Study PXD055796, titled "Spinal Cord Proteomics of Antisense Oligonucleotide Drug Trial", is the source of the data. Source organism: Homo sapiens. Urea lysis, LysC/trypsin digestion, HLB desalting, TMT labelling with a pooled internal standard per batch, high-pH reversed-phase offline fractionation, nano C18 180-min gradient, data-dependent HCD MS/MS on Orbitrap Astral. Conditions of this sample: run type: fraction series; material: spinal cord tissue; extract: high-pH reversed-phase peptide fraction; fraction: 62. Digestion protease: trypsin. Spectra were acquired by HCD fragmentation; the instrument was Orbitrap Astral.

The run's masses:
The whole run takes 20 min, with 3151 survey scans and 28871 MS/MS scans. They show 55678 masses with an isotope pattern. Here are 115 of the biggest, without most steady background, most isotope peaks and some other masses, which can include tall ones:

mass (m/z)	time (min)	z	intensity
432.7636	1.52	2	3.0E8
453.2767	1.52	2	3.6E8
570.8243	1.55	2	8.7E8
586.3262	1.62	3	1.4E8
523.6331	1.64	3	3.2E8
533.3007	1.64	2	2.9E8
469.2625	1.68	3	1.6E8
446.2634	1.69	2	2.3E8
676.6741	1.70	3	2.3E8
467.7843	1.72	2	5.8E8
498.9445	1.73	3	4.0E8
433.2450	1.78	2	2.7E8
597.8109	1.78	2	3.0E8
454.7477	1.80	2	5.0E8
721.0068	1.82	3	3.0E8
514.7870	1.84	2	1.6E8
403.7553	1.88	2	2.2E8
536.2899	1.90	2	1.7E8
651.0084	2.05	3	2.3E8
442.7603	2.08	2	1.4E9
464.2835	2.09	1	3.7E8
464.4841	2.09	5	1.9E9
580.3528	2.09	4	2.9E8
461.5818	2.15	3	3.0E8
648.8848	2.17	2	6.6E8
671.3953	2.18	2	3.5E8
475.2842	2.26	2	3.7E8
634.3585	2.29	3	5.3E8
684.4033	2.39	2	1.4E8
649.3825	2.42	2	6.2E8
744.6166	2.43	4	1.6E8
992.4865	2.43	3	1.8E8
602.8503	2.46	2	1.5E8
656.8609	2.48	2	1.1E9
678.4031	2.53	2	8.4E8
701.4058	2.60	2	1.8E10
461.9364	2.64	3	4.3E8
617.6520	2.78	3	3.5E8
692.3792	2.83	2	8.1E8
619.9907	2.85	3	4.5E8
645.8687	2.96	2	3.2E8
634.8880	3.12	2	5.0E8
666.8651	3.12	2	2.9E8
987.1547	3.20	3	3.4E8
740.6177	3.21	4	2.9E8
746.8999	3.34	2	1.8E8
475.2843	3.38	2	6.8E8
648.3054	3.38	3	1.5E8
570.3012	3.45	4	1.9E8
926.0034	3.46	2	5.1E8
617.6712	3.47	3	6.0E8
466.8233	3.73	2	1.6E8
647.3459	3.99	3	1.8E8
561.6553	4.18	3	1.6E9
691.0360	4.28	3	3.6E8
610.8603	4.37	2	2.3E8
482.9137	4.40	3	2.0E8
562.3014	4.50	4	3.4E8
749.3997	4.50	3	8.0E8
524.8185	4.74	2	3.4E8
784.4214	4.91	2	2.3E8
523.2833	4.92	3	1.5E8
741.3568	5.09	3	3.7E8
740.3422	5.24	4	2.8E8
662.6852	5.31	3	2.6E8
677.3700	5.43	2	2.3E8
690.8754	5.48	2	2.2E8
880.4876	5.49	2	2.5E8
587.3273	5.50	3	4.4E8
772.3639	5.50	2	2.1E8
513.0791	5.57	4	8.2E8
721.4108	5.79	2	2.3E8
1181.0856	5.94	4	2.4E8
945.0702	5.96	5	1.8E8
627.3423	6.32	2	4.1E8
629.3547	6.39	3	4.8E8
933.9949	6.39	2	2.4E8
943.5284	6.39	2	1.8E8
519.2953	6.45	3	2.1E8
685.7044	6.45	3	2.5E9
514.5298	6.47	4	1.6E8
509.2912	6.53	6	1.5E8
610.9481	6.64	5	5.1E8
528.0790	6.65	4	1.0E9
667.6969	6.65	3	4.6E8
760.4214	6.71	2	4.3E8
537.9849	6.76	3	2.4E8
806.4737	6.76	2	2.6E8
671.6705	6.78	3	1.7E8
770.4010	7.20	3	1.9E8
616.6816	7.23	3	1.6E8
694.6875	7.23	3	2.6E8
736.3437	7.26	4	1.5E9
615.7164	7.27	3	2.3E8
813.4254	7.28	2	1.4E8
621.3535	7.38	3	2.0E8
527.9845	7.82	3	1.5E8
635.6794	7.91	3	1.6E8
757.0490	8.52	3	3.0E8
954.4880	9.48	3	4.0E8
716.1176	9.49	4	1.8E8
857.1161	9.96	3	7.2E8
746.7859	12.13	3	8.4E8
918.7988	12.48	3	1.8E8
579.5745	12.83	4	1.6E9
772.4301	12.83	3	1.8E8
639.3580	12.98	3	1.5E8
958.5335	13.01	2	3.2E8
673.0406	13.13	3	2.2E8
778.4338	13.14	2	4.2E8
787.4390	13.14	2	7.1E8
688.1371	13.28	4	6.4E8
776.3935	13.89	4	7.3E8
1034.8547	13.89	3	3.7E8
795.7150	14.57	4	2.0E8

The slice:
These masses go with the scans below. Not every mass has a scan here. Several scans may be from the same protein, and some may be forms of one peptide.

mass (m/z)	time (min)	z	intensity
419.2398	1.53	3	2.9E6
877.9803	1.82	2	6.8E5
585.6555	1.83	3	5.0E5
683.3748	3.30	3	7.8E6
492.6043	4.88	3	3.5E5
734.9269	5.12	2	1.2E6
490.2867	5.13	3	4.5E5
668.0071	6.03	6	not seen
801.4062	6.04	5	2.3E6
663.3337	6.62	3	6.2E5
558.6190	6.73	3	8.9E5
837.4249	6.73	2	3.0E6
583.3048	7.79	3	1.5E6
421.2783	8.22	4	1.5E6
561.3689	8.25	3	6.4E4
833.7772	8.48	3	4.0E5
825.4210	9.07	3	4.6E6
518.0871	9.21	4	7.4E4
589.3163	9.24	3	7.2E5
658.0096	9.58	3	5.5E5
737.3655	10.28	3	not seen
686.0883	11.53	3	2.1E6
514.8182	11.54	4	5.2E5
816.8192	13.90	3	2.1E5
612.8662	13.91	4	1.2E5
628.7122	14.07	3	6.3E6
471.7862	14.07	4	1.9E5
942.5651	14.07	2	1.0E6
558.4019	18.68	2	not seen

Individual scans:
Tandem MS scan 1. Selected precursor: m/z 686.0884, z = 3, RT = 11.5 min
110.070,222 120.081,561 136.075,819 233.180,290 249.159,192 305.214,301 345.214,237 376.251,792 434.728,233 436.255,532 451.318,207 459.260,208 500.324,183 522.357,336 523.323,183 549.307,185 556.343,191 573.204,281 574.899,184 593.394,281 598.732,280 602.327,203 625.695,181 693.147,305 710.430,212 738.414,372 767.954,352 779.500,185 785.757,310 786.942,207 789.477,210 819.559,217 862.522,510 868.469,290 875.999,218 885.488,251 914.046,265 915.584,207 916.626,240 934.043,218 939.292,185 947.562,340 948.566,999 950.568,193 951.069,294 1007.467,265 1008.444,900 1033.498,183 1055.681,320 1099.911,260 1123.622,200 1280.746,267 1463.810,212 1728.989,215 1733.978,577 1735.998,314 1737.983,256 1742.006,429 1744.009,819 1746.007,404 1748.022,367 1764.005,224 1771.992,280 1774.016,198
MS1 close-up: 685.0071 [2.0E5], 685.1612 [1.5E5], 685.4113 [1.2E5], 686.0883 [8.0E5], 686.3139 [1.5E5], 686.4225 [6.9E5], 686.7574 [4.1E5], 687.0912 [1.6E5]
Potential peptides:
1. [TMTpro]-AFSQFVRPLIAAK[TMTpro] | near certain
Protein: Chromodomain-helicase-DNA-binding protein 4 (CHD4, Q14839)
Ion assignments: 376.251 [b(1)], 120.081 [Imm-F], 738.414 [b(4)], 767.954 [b(11)²⁺], 522.357 [y(2)], 1055.681 [y(7)-NH3], 305.214 [cleaved tag], 868.469 [b(5)-NH3], 593.394 [y(3)], 885.488 [b(5)], 916.626 [y(6)], 819.559 [y(5)], 451.318 [y(1)], 1123.622 [b(7)-NH3], 523.323 [b(2)]

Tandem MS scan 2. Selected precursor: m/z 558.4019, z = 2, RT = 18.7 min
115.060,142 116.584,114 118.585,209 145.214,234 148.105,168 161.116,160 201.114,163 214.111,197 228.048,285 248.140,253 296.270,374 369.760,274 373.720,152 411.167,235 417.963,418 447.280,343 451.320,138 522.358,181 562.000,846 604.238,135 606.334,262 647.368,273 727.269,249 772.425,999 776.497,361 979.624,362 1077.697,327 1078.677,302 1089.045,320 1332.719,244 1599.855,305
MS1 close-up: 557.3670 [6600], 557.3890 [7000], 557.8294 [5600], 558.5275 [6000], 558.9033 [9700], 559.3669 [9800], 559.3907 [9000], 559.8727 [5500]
Potential peptides: unknown

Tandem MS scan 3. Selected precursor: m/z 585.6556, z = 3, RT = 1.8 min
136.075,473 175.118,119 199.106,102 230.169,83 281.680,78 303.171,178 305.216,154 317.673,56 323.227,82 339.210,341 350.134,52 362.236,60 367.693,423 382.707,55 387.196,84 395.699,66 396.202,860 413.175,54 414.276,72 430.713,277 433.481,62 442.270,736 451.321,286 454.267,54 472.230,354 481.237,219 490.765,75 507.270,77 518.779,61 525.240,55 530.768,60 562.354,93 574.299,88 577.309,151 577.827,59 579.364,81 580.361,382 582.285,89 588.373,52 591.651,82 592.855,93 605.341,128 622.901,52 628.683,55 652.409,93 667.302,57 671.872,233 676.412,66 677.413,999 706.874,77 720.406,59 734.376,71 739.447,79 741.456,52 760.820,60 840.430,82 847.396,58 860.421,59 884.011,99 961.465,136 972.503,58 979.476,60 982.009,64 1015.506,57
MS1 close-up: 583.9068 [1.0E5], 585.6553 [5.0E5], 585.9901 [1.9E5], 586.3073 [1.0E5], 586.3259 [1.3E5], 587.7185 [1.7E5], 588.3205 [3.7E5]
Potential peptides:
1. [TMTpro]-HYEGSTVPEK[TMTpro] | near certain
Protein: Haptoglobin (HP, P00738)
Ion assignments: 677.413 [y(3)], 396.202 [b(4)²⁺], 442.270 [b(1)], 136.075 [Imm-Y], 367.693 [b(3)²⁺], 580.361 [y(2)], 339.210 [y(3)²⁺], 451.321 [y(1)], 430.713 [b(5)-H2O²⁺], 481.237 [b(6)-H2O²⁺], 303.171 [b(2)²⁺], 961.465 [b(6)-H2O], 562.354 [y(2)-H2O], 387.196 [b(4)-H2O²⁺], 281.680 [y(2)-H2O²⁺], 414.276 [a(1)], 734.376 [b(3)], 979.476 [b(6)], 530.768 [b(7)-H2O²⁺], 860.421 [b(5)-H2O], 350.134 [internal YEG]

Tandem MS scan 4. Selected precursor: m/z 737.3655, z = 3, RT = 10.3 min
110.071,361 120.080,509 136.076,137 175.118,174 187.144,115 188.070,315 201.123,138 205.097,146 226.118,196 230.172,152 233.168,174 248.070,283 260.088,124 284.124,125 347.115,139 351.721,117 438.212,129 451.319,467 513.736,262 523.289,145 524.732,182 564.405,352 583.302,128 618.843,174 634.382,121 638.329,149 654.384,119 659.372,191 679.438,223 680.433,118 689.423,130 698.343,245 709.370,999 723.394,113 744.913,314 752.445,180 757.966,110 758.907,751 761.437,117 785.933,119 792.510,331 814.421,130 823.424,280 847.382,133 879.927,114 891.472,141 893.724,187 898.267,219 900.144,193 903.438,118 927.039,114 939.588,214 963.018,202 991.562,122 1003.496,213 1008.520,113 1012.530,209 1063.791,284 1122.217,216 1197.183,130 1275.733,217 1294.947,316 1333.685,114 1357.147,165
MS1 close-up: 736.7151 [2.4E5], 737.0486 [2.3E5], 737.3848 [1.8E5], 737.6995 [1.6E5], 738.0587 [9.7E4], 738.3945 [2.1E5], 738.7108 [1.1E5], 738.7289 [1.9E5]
Potential peptides:
1. [TMTpro]-RLDYQEGPPGVEISC[Carbamidomethyl]W | likely
Protein: Inter-alpha-trypsin inhibitor heavy chain H4 (ITIH4, Q14624), if the peptide is right
Ion assignments: 709.370 [b(10)²⁺], 758.907 [b(11)²⁺], 823.424 [b(12)²⁺], 1003.496 [b(15)²⁺], 205.097 [y(1)], 347.115 [y(2)-H2O], 136.076 [Imm-Y], 689.423 [b(3)], 814.421 [b(12)-H2O²⁺], 583.302 [internal PGVEIS], 284.124 [internal EGP]

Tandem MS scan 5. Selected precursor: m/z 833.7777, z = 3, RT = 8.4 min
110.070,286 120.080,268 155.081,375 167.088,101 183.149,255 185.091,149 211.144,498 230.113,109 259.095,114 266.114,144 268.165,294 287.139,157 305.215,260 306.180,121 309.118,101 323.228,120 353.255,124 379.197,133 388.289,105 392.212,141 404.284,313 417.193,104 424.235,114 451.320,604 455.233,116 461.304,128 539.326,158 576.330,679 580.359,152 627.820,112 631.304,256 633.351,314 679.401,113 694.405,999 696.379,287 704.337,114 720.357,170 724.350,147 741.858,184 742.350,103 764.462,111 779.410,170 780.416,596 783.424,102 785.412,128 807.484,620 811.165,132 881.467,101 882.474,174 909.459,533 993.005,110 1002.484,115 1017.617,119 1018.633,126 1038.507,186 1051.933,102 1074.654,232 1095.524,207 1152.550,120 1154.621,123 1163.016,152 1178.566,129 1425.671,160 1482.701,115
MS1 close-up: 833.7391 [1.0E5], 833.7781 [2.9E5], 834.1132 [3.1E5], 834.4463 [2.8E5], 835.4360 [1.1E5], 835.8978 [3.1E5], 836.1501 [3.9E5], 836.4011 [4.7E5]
Potential peptides: not identified

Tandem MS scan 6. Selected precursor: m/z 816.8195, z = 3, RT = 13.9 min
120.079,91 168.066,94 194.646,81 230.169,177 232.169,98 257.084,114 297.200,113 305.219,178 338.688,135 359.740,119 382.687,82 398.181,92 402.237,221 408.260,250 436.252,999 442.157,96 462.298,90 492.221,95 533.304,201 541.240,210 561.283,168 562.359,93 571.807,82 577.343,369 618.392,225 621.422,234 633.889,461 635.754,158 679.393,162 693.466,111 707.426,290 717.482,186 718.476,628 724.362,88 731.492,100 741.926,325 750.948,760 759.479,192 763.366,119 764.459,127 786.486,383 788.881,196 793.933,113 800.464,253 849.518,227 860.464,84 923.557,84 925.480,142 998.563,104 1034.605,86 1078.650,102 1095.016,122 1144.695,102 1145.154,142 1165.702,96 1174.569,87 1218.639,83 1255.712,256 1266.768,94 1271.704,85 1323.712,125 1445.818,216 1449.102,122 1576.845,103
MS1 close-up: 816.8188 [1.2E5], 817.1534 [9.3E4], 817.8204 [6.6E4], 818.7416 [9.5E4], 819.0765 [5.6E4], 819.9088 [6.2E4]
Potential peptides:
1. [TMTpro]-WK[TMTpro]ETLFSVMPGLK[TMTpro] | near certain
Protein: Inter-alpha-trypsin inhibitor heavy chain H4 (ITIH4, Q14624)
Ion assignments: 750.948 [b(7)²⁺], 718.476 [y(4)], 633.889 [b(5)²⁺], 577.343 [b(4)²⁺], 741.926 [b(7)-H2O²⁺], 707.426 [b(6)²⁺], 800.464 [b(8)²⁺], 621.422 [y(3)], 849.518 [y(5)], 359.740 [y(4)²⁺], 1266.768 [b(5)], 120.079 [Imm-F], 462.298 [b(2)²⁺]

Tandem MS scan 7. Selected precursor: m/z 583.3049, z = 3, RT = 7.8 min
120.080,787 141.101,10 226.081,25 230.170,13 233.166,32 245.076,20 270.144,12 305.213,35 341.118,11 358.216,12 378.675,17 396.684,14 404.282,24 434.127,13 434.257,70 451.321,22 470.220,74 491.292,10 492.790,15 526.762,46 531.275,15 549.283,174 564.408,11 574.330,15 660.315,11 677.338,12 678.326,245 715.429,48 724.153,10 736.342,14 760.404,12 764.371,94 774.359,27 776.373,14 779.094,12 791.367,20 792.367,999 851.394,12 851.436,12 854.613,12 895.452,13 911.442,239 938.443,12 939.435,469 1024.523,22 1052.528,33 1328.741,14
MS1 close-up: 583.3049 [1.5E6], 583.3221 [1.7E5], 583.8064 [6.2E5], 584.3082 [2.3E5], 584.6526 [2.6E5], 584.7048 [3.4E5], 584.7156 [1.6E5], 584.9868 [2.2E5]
Potential peptides:
1. [TMTpro]-EDEDYMPIK[TMTpro] | very likely
Protein: Peptidyl-prolyl cis-trans isomerase-like 4 (PPIL4, Q8WUA2)
Ion assignments: 678.326 [b(3)], 549.283 [b(2)], 434.257 [b(1)], 305.213 [cleaved tag], 451.321 [y(1)], 531.275 [b(2)-H2O], 660.315 [b(3)-H2O], 564.408 [y(2)]

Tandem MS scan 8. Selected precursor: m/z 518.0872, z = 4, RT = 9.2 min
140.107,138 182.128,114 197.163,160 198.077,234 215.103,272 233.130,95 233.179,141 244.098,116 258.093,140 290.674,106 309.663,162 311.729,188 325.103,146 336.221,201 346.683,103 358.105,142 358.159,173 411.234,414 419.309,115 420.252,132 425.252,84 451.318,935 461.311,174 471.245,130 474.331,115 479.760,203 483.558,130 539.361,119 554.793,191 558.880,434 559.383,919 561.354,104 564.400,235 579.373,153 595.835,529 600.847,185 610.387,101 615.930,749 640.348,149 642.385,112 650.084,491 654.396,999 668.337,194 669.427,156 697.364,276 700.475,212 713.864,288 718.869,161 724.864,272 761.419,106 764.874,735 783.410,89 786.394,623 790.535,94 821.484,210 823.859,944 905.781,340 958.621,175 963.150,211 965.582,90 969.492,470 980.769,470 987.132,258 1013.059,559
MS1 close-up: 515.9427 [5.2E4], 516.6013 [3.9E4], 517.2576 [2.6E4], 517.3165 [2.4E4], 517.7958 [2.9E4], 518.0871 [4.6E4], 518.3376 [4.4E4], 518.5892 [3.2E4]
Potential peptides:
1. [TMTpro]-K[TMTpro]PIIGILM[Oxidation]QK[TMTpro] | very likely
Protein: Gamma-glutamyl hydrolase (GGH, Q92820)
Ion assignments: 451.318 [y(1)], 559.383 [b(5)²⁺], 615.930 [b(6)²⁺], 821.484 [y(4)-H2O], 579.373 [y(2)], 420.252 [y(4)²⁺], 474.331 [b(3)²⁺]

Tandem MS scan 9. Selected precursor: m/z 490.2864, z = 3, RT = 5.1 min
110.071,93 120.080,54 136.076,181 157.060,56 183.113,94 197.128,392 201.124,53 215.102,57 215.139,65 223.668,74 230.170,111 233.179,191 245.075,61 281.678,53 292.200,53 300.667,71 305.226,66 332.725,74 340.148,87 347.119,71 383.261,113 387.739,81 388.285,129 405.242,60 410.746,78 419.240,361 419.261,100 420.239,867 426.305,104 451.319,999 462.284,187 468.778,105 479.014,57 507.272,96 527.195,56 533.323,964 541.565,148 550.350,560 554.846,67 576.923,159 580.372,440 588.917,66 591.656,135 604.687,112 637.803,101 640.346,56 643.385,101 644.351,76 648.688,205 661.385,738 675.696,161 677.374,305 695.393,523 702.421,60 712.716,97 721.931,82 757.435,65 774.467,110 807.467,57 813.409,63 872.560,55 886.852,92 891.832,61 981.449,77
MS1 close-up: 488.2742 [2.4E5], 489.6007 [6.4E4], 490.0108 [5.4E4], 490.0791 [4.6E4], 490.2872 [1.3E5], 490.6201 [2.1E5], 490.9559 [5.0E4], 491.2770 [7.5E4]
Potential peptides:
1. [TMTpro]-DLQLDEK[TMTpro] | near certain
Protein: Ral GTPase-activating protein subunit alpha-1 (RALGAPA1, Q6GYQ0) (or a close relative)
Ion assignments: 451.319 [y(1)], 533.323 [b(2)], 420.239 [b(1)], 661.385 [b(3)], 695.393 [y(3)], 580.372 [y(2)], 677.374 [y(3)-H2O], 774.467 [b(4)], 468.778 [y(5)²⁺], 643.385 [b(3)-H2O], 644.351 [b(3)-NH3], 757.435 [b(4)-NH3], 245.075 [internal DE], 281.678 [y(2)-H2O²⁺]

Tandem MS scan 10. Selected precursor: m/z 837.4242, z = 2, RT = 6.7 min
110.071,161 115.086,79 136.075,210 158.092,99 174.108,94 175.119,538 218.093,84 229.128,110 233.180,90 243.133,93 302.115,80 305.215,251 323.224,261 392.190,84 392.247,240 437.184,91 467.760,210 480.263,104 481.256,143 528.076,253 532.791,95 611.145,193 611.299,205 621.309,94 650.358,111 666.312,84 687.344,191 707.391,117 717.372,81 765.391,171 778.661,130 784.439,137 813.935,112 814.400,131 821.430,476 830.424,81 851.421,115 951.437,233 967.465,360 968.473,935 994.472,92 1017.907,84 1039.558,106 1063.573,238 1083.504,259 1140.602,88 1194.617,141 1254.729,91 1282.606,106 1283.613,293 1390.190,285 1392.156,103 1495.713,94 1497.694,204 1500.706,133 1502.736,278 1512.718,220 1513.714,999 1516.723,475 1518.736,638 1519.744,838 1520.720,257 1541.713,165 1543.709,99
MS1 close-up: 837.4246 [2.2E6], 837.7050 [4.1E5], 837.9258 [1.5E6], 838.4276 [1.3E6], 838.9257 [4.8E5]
Potential peptides:
1. [TMTpro]-SSLDNIEMAYAR | near certain
Protein: Nuclear pore complex protein Nup93 (NUP93, Q8N1F7)
Ion assignments: 175.119 [y(1)], 821.430 [b(5)], 967.465 [y(8)], 305.215 [cleaved tag], 392.247 [b(1)], 1063.573 [b(7)], 136.075 [Imm-Y], 611.299 [y(5)], 1194.617 [b(8)], 707.391 [b(4)], 229.128 [y(2)-NH3], 1282.606 [y(11)], 480.263 [y(4)], 158.092 [y(1)-NH3], 437.184 [internal MAYA], 392.190 [y(3)-NH3]

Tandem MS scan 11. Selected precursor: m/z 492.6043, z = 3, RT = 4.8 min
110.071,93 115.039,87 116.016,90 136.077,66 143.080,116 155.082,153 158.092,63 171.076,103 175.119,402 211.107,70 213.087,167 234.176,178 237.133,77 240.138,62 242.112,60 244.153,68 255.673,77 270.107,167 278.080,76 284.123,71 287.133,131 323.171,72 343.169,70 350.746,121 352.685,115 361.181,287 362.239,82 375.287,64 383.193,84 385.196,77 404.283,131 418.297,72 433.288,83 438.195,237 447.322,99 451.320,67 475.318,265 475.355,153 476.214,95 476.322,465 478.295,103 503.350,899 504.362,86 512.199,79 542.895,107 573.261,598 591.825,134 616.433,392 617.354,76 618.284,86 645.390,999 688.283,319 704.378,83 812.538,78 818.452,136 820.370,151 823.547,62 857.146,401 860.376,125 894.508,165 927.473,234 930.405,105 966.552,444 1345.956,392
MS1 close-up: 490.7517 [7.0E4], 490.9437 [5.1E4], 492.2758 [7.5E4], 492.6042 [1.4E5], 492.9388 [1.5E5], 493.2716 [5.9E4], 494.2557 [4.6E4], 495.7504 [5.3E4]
Potential peptides:
1. [TMTpro]-VVLATDPDADR | near certain
Protein: Glucose 1,6-bisphosphate synthase (PGM2L1, Q6PCE3)
Ion assignments: 503.350 [b(2)], 573.261 [y(5)], 175.119 [y(1)], 616.433 [b(3)], 688.283 [y(6)], 361.181 [y(3)], 475.355 [a(2)], 404.283 [b(1)], 287.133 [y(5)²⁺], 860.376 [y(8)], 476.214 [y(4)], 284.123 [internal PDA], 343.169 [y(3)-H2O], 158.092 [y(1)-NH3]

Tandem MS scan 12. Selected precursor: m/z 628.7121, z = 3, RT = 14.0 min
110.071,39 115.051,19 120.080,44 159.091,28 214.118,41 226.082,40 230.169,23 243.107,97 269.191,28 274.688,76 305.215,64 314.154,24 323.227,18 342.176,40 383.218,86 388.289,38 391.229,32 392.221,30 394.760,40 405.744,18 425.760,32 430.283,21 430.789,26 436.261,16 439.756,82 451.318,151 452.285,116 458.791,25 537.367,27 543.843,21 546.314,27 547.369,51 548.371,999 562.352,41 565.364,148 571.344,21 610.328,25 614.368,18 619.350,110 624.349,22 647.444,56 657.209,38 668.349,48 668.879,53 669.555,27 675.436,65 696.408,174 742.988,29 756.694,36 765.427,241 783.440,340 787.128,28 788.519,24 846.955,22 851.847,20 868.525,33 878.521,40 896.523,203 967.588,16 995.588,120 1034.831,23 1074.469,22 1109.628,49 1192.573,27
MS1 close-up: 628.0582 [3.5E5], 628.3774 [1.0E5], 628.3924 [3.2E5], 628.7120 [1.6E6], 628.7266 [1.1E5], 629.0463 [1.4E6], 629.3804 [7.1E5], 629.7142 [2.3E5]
Potential peptides:
1. [TMTpro]-FLMSLVNQVPK[TMTpro] | near certain
Protein: Eukaryotic translation initiation factor 3 subunit F (EIF3F, O00303)
Ion assignments: 548.371 [y(2)], 783.440 [b(4)], 765.427 [b(4)-H2O], 896.523 [b(5)], 696.408 [b(3)], 451.318 [y(1)], 565.364 [b(2)], 995.588 [b(6)], 452.285 [b(1)], 243.107 [internal NQ], 274.688 [y(2)²⁺], 305.215 [cleaved tag], 647.444 [y(3)], 1109.628 [b(7)], 120.080 [Imm-F], 214.118 [internal VN], 342.176 [internal VNQ], 878.521 [b(5)-H2O], 868.525 [a(5)], 537.367 [a(2)], 967.588 [a(6)]

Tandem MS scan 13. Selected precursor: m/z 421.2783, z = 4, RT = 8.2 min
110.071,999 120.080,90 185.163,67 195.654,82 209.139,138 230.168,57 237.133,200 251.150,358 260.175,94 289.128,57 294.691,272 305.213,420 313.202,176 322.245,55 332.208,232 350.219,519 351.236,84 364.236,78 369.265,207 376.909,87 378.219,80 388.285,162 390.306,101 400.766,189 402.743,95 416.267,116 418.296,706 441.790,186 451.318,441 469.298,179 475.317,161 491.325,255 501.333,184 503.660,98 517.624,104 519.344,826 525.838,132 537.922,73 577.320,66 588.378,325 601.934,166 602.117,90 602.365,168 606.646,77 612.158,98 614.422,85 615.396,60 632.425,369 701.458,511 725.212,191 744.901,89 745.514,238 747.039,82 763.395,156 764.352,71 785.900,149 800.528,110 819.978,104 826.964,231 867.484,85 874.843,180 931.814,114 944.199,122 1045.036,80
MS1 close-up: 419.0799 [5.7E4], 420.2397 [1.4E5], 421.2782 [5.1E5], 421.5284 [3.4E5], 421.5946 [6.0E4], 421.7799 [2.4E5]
Potential peptides:
1. [TMTpro]-LTLLHVLHK[TMTpro] | near certain
Protein: Thromboxane-A synthase (TBXAS1, P24557)
Ion assignments: 110.071 [Imm-H], 519.344 [b(2)], 418.296 [b(1)], 350.219 [internal LHV], 701.458 [y(3)], 451.318 [y(1)], 305.213 [cleaved tag], 632.425 [b(3)], 251.150 [internal LH], 588.378 [y(2)], 294.691 [y(2)²⁺], 491.325 [b(6)²⁺], 745.514 [b(4)], 237.133 [internal HV], 400.766 [y(4)²⁺], 441.790 [b(5)²⁺], 501.333 [b(2)-H2O], 469.298 [y(5)²⁺], 313.202 [y(5)³⁺], 209.139 [internal HV-CO], 525.838 [y(6)²⁺], 800.528 [y(4)], 390.306 [a(1)], 614.422 [b(3)-H2O], 351.236 [y(3)²⁺]

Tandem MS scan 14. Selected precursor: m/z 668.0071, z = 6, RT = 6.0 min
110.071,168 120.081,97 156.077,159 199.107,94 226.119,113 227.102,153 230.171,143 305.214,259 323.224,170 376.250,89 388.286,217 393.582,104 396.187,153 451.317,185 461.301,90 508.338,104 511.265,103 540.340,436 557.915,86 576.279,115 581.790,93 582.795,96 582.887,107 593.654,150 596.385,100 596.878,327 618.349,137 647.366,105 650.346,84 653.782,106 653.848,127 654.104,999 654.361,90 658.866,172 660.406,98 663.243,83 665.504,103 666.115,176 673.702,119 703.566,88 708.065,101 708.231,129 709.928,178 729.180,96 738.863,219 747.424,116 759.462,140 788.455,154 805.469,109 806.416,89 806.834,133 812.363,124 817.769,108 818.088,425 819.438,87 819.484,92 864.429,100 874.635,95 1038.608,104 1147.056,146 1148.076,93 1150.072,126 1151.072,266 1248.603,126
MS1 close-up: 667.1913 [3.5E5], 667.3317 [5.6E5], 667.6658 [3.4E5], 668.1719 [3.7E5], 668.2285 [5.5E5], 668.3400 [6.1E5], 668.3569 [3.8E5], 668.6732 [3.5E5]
Potential peptides:
1. [TMTpro]-AVGDK[TMTpro]LPEC[Carbamidomethyl]EADDGC[Carbamidomethyl]PK[TMTpro]PPEIAHGYVEH | very likely
Protein: Haptoglobin (HP, P00738)
Ion assignments: 540.340 [b(5)²⁺], 596.878 [b(6)²⁺], 305.214 [cleaved tag], 709.928 [b(8)²⁺], 110.071 [Imm-H], 156.077 [y(1)], 1248.603 [y(11)], 812.363 [y(7)], 576.279 [y(10)²⁺], 647.366 [b(4)], 376.250 [b(1)]

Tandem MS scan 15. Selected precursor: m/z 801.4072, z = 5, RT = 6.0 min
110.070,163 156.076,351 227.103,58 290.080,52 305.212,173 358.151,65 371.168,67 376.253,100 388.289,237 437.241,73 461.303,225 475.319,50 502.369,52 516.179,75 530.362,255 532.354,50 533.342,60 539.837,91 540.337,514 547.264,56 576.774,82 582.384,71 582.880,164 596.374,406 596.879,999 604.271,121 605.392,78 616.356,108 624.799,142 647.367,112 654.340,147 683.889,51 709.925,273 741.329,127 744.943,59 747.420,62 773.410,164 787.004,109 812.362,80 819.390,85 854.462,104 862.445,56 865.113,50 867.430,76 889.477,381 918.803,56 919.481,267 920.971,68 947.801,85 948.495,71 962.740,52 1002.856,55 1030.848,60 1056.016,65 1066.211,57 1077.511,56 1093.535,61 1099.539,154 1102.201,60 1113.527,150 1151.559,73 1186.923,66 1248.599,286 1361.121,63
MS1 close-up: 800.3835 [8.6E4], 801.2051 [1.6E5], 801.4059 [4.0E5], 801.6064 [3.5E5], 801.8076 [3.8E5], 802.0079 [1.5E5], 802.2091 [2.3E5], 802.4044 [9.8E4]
Same neutral mass as scan 14, in a different charge state and at about the same time. Recurring here: scan 14's b(1), b(4), b(5)²⁺, b(6)²⁺, b(8)²⁺, y(1), y(7) and y(11).
Potential peptides:
1. [TMTpro]-AVGDK[TMTpro]LPEC[Carbamidomethyl]EADDGC[Carbamidomethyl]PK[TMTpro]PPEIAHGYVEH | near certain
Protein: Haptoglobin (HP, P00738)
Ion assignments: 596.879 [b(6)²⁺], 540.337 [b(5)²⁺], 889.477 [y(13)²⁺], 156.076 [y(1)], 1248.599 [y(11)], 709.925 [b(8)²⁺], 530.362 [internal PK[TMTpro]], 305.212 [cleaved tag], 110.070 [Imm-H], 1113.527 [b(15)²⁺], 624.799 [y(11)²⁺], 741.329 [y(6)], 604.271 [y(5)], 647.367 [b(4)], 854.462 [b(10)²⁺], 376.253 [b(1)], 812.362 [y(7)], 437.241 [internal PPEI], 371.168 [y(6)²⁺], 358.151 [internal HGY], 227.103 [internal PE], 290.080 [internal EC[Carbamidomethyl]], 502.369 [internal PK[TMTpro]-CO], 475.319 [b(2)]

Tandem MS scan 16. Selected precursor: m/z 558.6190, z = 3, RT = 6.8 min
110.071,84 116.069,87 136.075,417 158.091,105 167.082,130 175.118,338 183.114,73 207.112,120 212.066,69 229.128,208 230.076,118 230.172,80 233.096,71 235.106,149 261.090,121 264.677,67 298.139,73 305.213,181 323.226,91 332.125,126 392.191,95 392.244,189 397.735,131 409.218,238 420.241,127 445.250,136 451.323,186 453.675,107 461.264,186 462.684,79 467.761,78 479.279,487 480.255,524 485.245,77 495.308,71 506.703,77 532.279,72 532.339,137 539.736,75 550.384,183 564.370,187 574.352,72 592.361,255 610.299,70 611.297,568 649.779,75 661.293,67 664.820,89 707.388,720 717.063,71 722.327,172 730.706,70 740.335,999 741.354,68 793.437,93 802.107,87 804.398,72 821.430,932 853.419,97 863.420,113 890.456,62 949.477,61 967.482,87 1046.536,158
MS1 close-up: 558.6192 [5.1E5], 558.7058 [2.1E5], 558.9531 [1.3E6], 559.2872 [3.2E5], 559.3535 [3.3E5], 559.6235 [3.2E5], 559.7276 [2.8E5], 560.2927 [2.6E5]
Same neutral mass as scan 10, at another charge and at about the same time. Shared peaks include scan 10's b(1), b(4), b(5), y(1), y(4) and y(5).
Potential peptides:
1. [TMTpro]-SSLDNIEMAYAR | near certain
Protein: Nuclear pore complex protein Nup93 (NUP93, Q8N1F7)
Ion assignments: 740.335 [y(6)], 821.430 [b(5)], 707.388 [b(4)], 611.297 [y(5)], 480.255 [y(4)], 479.279 [b(2)], 136.075 [Imm-Y], 175.118 [y(1)], 592.361 [b(3)], 409.218 [y(3)], 229.128 [y(2)-NH3], 392.244 [b(1)], 564.370 [a(3)], 461.264 [b(2)-H2O], 305.213 [cleaved tag], 722.327 [y(6)-H2O], 1046.536 [b(7)-NH3], 235.106 [internal AY], 332.125 [internal EMA], 261.090 [internal EM], 207.112 [internal AY-CO], 230.076 [internal DN], 158.091 [y(1)-NH3], 853.419 [y(7)], 392.191 [y(3)-NH3], 793.437 [a(5)], 574.352 [b(3)-H2O], 804.398 [b(5)-NH3], 233.096 [internal EM-CO]

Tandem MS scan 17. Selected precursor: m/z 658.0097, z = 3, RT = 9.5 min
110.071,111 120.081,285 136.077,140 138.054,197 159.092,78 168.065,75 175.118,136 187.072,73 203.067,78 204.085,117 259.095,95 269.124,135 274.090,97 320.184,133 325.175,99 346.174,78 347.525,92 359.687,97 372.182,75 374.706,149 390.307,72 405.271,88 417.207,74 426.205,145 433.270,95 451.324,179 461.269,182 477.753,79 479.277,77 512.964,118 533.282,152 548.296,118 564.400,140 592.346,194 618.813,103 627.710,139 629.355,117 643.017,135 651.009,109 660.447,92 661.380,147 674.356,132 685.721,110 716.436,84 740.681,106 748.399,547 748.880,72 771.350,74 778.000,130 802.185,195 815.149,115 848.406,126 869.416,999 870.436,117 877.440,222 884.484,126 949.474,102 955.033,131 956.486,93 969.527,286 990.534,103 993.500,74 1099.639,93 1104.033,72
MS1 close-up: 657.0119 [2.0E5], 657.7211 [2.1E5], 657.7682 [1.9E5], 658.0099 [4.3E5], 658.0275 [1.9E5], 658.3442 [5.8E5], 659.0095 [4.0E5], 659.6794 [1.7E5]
Potential peptides:
1. [TMTpro]-SSSTSDILEPFTVER | very likely
Protein: Ral GTPase-activating protein subunit alpha-1 (RALGAPA1, Q6GYQ0)
Ion assignments: 869.416 [b(6)], 748.399 [y(6)], 120.081 [Imm-F], 877.440 [y(7)], 461.269 [b(2)-H2O], 374.706 [y(6)²⁺], 175.118 [y(1)], 548.296 [b(3)-H2O], 990.534 [y(8)], 346.174 [internal PFT], 479.277 [b(2)]

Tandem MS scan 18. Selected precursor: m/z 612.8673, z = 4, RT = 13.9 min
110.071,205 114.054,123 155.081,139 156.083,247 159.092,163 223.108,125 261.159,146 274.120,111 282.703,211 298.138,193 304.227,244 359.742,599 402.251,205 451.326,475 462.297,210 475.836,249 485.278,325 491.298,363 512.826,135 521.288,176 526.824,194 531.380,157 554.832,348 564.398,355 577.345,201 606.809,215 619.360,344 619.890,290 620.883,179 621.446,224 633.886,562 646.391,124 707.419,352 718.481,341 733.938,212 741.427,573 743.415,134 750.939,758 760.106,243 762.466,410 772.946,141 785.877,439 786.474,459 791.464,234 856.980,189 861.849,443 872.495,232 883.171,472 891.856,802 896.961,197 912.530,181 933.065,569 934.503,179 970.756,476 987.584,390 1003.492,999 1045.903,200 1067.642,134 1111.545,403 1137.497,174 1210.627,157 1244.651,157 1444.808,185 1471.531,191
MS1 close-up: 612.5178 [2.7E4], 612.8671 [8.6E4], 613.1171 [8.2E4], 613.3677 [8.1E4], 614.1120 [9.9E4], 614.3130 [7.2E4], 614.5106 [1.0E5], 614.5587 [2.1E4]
The same neutral mass as scan 6, in a different charge state and at about the same time. Shared peaks include scan 6's b(2)²⁺, b(4)²⁺, b(5)²⁺, b(6)²⁺, b(7)²⁺, y(4) and y(4)²⁺.
Potential peptides:
1. [TMTpro]-WK[TMTpro]ETLFSVMPGLK[TMTpro] | near certain
Protein: Inter-alpha-trypsin inhibitor heavy chain H4 (ITIH4, Q14624)
Ion assignments: 750.939 [b(7)²⁺], 359.742 [y(4)²⁺], 633.886 [b(5)²⁺], 451.326 [y(1)], 491.298 [b(1)], 564.398 [y(2)], 707.419 [b(6)²⁺], 718.481 [y(4)], 791.464 [b(8)-H2O²⁺], 282.703 [y(2)²⁺], 462.297 [b(2)²⁺], 577.345 [b(4)²⁺], 526.824 [b(3)²⁺], 856.980 [b(9)-H2O²⁺], 934.503 [b(11)-NH3²⁺], 159.092 [Imm-W]

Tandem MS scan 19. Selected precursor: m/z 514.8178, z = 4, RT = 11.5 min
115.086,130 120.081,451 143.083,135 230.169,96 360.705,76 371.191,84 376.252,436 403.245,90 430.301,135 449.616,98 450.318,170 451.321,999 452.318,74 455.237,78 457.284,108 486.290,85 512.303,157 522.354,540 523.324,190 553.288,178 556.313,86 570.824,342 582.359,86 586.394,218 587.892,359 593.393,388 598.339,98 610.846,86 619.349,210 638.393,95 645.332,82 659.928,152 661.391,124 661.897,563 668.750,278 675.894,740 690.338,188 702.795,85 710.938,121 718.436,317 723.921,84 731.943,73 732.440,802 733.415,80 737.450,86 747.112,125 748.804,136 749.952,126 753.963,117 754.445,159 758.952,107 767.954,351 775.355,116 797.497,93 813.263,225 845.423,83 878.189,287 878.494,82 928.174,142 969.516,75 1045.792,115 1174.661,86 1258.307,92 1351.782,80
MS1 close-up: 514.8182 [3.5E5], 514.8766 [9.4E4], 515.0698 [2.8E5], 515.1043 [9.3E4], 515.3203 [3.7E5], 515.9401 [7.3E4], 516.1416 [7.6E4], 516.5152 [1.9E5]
The same neutral mass as scan 1, at another charge and at about the same time. The peaks in common include scan 1's b(1), b(2), b(11)²⁺, y(1), y(2) and y(3).
Potential peptides:
1. [TMTpro]-AFSQFVRPLIAAK[TMTpro] | near certain
Protein: Chromodomain-helicase-DNA-binding protein 4 (CHD4, Q14839)
Ion assignments: 451.321 [y(1)], 732.440 [b(10)²⁺], 675.894 [b(9)²⁺], 522.354 [y(2)], 120.081 [Imm-F], 376.252 [b(1)], 593.393 [y(3)], 767.954 [b(11)²⁺], 570.824 [b(7)²⁺], 586.394 [y(8)²⁺], 619.349 [b(8)²⁺], 523.324 [b(2)], 659.928 [y(9)²⁺], 758.952 [b(11)-H2O²⁺], 403.245 [internal FVR], 582.359 [a(3)], 610.846 [b(8)-NH3²⁺], 723.921 [b(10)-NH3²⁺]

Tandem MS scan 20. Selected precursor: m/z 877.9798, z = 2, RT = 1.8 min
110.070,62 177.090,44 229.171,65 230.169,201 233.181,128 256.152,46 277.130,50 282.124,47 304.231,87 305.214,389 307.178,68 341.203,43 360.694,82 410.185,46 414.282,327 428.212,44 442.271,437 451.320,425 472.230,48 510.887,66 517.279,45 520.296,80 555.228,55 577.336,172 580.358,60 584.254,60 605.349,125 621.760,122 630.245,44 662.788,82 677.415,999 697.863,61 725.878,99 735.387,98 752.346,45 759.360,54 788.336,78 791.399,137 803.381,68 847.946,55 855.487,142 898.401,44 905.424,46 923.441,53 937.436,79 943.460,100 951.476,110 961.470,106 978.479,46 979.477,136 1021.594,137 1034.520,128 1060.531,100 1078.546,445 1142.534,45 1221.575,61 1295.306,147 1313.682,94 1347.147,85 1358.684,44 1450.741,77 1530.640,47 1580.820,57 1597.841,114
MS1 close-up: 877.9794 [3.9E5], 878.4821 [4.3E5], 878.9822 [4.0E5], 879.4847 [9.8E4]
The same neutral mass as scan 3, at another charge and at about the same time. Shared peaks include scan 3's b(1), b(6), y(1), y(2) and y(3).
Potential peptides:
1. [TMTpro]-HYEGSTVPEK[TMTpro] | near certain
Protein: Haptoglobin (HP, P00738)
Ion assignments: 677.415 [y(3)], 1078.546 [b(7)], 442.271 [b(1)], 451.320 [y(1)], 305.214 [cleaved tag], 414.282 [a(1)], 577.336 [a(2)], 791.399 [b(4)], 1021.594 [y(7)], 979.477 [b(6)], 961.470 [b(6)-H2O], 1060.531 [b(7)-H2O], 1313.682 [y(9)], 110.070 [Imm-H], 580.358 [y(2)]

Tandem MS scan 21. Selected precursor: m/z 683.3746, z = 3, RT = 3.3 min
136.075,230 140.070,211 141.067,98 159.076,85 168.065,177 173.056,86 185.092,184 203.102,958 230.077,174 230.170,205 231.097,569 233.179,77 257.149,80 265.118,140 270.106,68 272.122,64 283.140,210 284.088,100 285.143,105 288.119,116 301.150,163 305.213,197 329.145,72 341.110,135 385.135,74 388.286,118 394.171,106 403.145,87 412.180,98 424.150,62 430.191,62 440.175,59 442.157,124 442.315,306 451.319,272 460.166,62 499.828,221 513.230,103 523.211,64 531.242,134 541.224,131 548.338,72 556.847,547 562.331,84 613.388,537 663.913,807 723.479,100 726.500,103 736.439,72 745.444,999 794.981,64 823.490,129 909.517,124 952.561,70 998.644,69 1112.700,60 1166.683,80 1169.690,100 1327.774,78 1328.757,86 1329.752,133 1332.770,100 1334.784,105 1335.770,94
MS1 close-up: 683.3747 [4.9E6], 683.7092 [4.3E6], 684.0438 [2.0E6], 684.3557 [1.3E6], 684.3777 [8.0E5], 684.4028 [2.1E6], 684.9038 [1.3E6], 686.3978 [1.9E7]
Potential peptides:
1. TEGDGVYTLNDK[TMTpro]K[TMTpro] | near certain
Protein: Haptoglobin (HP, P00738) (or a close relative)
Ion assignments: 745.444 [y(7)²⁺], 203.102 [a(2)], 663.913 [y(6)²⁺], 231.097 [b(2)], 556.847 [y(4)²⁺], 613.388 [y(5)²⁺], 442.315 [y(2)²⁺], 451.319 [y(1)], 136.075 [Imm-Y], 499.828 [y(3)²⁺], 305.213 [cleaved tag], 230.077 [internal ND], 265.118 [internal YT], 541.224 [b(6)-H2O], 823.490 [y(9)²⁺], 909.517 [y(11)²⁺], 442.157 [b(5)-H2O], 288.119 [b(3)], 403.145 [b(4)], 173.056 [internal GD], 385.135 [b(4)-H2O], 548.338 [y(4)-NH3²⁺], 736.439 [y(7)-H2O²⁺], 329.145 [internal GDGV], 998.644 [y(3)], 270.106 [b(3)-H2O], 794.981 [y(8)²⁺], 272.122 [internal DGV], 460.166 [b(5)], 1112.700 [y(4)]

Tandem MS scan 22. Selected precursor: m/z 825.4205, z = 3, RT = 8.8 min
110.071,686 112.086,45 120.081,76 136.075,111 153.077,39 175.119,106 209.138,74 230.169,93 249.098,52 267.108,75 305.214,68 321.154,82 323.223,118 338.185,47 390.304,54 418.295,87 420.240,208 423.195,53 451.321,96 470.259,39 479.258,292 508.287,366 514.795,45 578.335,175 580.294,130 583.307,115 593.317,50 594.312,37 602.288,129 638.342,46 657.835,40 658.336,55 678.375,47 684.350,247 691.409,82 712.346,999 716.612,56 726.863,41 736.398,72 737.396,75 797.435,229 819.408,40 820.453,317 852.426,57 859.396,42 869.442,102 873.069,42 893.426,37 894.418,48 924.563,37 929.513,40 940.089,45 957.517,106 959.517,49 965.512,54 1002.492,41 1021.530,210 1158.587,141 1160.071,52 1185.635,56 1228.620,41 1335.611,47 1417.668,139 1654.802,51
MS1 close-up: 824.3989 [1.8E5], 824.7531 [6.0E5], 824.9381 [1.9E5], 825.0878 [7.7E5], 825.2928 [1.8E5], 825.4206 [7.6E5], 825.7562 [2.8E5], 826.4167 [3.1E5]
Potential peptides:
1. [TMTpro]-LC[Carbamidomethyl]IEHVEEHGLDIDGIYR via the M+2 peak | near certain
Protein: Rho GTPase-activating protein 12 (ARHGAP12, Q8IWW6)
Ion assignments: 110.071 [Imm-H], 508.287 [y(4)], 820.453 [b(4)], 479.258 [b(5)²⁺], 1021.530 [y(9)], 578.335 [b(2)], 1158.587 [y(10)], 136.075 [Imm-Y], 175.119 [y(1)], 957.517 [b(5)], 418.295 [b(1)], 321.154 [y(2)-NH3], 691.409 [b(3)], 267.108 [internal EH], 737.396 [y(6)+i], 736.398 [y(6)], 305.214 [cleaved tag], 1185.635 [b(7)], 658.336 [b(8)²⁺+i], 390.304 [a(1)], 423.195 [internal HGLD], 249.098 [internal EH-H2O], 593.317 [b(7)²⁺], 338.185 [y(2)], 112.086 [Imm-R-NH3], 1002.492 [b(15)-H2O²⁺], 657.835 [b(8)²⁺], 929.513 [a(5)], 470.259 [b(5)-H2O²⁺]

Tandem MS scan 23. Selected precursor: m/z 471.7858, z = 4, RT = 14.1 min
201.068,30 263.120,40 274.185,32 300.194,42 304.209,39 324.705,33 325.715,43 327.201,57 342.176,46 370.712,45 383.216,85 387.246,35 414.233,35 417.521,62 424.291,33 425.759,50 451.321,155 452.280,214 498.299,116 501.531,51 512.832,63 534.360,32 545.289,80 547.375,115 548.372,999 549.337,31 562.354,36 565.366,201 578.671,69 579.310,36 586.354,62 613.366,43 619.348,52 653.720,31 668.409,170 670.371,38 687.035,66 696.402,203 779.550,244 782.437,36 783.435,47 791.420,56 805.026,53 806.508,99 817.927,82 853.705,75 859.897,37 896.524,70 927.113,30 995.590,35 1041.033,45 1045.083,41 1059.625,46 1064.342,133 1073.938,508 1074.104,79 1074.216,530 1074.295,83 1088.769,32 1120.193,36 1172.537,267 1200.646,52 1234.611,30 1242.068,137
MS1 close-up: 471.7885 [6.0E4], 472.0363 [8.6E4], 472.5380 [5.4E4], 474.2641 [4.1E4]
Same neutral mass as scan 12, in a different charge state and at about the same time. Shared peaks include that scan's b(1), b(2), b(3), b(4), b(5), b(6), y(1) and y(2).
Potential peptides:
1. [TMTpro]-FLMSLVNQVPK[TMTpro] | near certain
Protein: Eukaryotic translation initiation factor 3 subunit F (EIF3F, O00303)
Ion assignments: 548.372 [y(2)], 452.280 [b(1)], 696.402 [b(3)], 565.366 [b(2)], 668.409 [a(3)], 451.321 [y(1)], 896.524 [b(5)], 586.354 [y(8)-NH3²⁺], 327.201 [internal LVN], 783.435 [b(4)], 342.176 [internal VNQ], 300.194 [internal SLV], 995.590 [b(6)], 414.233 [internal SLVN], 424.291 [a(1)]

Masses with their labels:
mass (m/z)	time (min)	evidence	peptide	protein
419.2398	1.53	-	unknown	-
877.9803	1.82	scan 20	[TMTpro]-HYEGSTVPEK[TMTpro]	HP
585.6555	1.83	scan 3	[TMTpro]-HYEGSTVPEK[TMTpro]	HP
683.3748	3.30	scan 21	TEGDGVYTLNDK[TMTpro]K[TMTpro]	HP (or a close relative)
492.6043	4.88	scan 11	[TMTpro]-VVLATDPDADR	PGM2L1
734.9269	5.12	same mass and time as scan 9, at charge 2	[TMTpro]-DLQLDEK[TMTpro]	RALGAPA1 (or a close relative)
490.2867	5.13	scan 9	[TMTpro]-DLQLDEK[TMTpro]	RALGAPA1 (or a close relative)
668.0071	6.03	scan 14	[TMTpro]-AVGDK[TMTpro]LPEC[Carbamidomethyl]EADDGC[Carbamidomethyl]PK[TMTpro]PPEIAHGYVEH	HP
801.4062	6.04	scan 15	[TMTpro]-AVGDK[TMTpro]LPEC[Carbamidomethyl]EADDGC[Carbamidomethyl]PK[TMTpro]PPEIAHGYVEH	HP
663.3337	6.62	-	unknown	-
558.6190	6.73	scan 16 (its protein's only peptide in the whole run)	[TMTpro]-SSLDNIEMAYAR	NUP93 (rests on one peptide)
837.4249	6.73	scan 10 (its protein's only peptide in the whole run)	[TMTpro]-SSLDNIEMAYAR	NUP93 (rests on one peptide)
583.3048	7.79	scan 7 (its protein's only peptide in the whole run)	[TMTpro]-EDEDYMPIK[TMTpro]	PPIL4 (rests on one peptide)
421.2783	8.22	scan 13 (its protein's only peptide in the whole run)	[TMTpro]-LTLLHVLHK[TMTpro]	TBXAS1 (rests on one peptide)
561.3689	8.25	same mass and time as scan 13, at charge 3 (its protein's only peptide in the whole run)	[TMTpro]-LTLLHVLHK[TMTpro]	TBXAS1 (rests on one peptide)
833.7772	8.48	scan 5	unknown	-
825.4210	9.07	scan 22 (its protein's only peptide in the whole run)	[TMTpro]-LC[Carbamidomethyl]IEHVEEHGLDIDGIYR via the M+2 peak	ARHGAP12 (rests on one peptide)
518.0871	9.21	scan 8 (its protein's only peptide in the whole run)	[TMTpro]-K[TMTpro]PIIGILM[Oxidation]QK[TMTpro]	GGH (rests on one peptide)
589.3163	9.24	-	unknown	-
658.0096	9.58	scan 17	[TMTpro]-SSSTSDILEPFTVER	RALGAPA1
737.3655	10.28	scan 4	[TMTpro]-RLDYQEGPPGVEISC[Carbamidomethyl]W (uncertain)	ITIH4, if the peptide is right
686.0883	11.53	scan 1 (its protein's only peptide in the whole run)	[TMTpro]-AFSQFVRPLIAAK[TMTpro]	CHD4 (rests on one peptide)
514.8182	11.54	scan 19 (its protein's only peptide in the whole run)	[TMTpro]-AFSQFVRPLIAAK[TMTpro]	CHD4 (rests on one peptide)
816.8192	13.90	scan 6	[TMTpro]-WK[TMTpro]ETLFSVMPGLK[TMTpro]	ITIH4
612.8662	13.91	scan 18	[TMTpro]-WK[TMTpro]ETLFSVMPGLK[TMTpro]	ITIH4
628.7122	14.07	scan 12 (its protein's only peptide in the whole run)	[TMTpro]-FLMSLVNQVPK[TMTpro]	EIF3F (rests on one peptide)
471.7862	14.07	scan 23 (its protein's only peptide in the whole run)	[TMTpro]-FLMSLVNQVPK[TMTpro]	EIF3F (rests on one peptide)
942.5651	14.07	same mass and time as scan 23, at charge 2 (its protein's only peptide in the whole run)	[TMTpro]-FLMSLVNQVPK[TMTpro]	EIF3F (rests on one peptide)
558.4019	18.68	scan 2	unknown	-

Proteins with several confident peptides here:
- Scans 3, 14, 15, 20 and 21: 3 peptides of Haptoglobin (HP, P00738). These scans cover residues 60-72, 78-105 and 312-321 of its 406 residues. 1 of the peptides could also come from a close relative.
- Scans 9 and 17: 2 peptides of Ral GTPase-activating protein subunit alpha-1 (RALGAPA1, Q6GYQ0). These scans cover residues 795-809 and 1017-1023 of its 2036 residues. 1 of the peptides could also come from a close relative.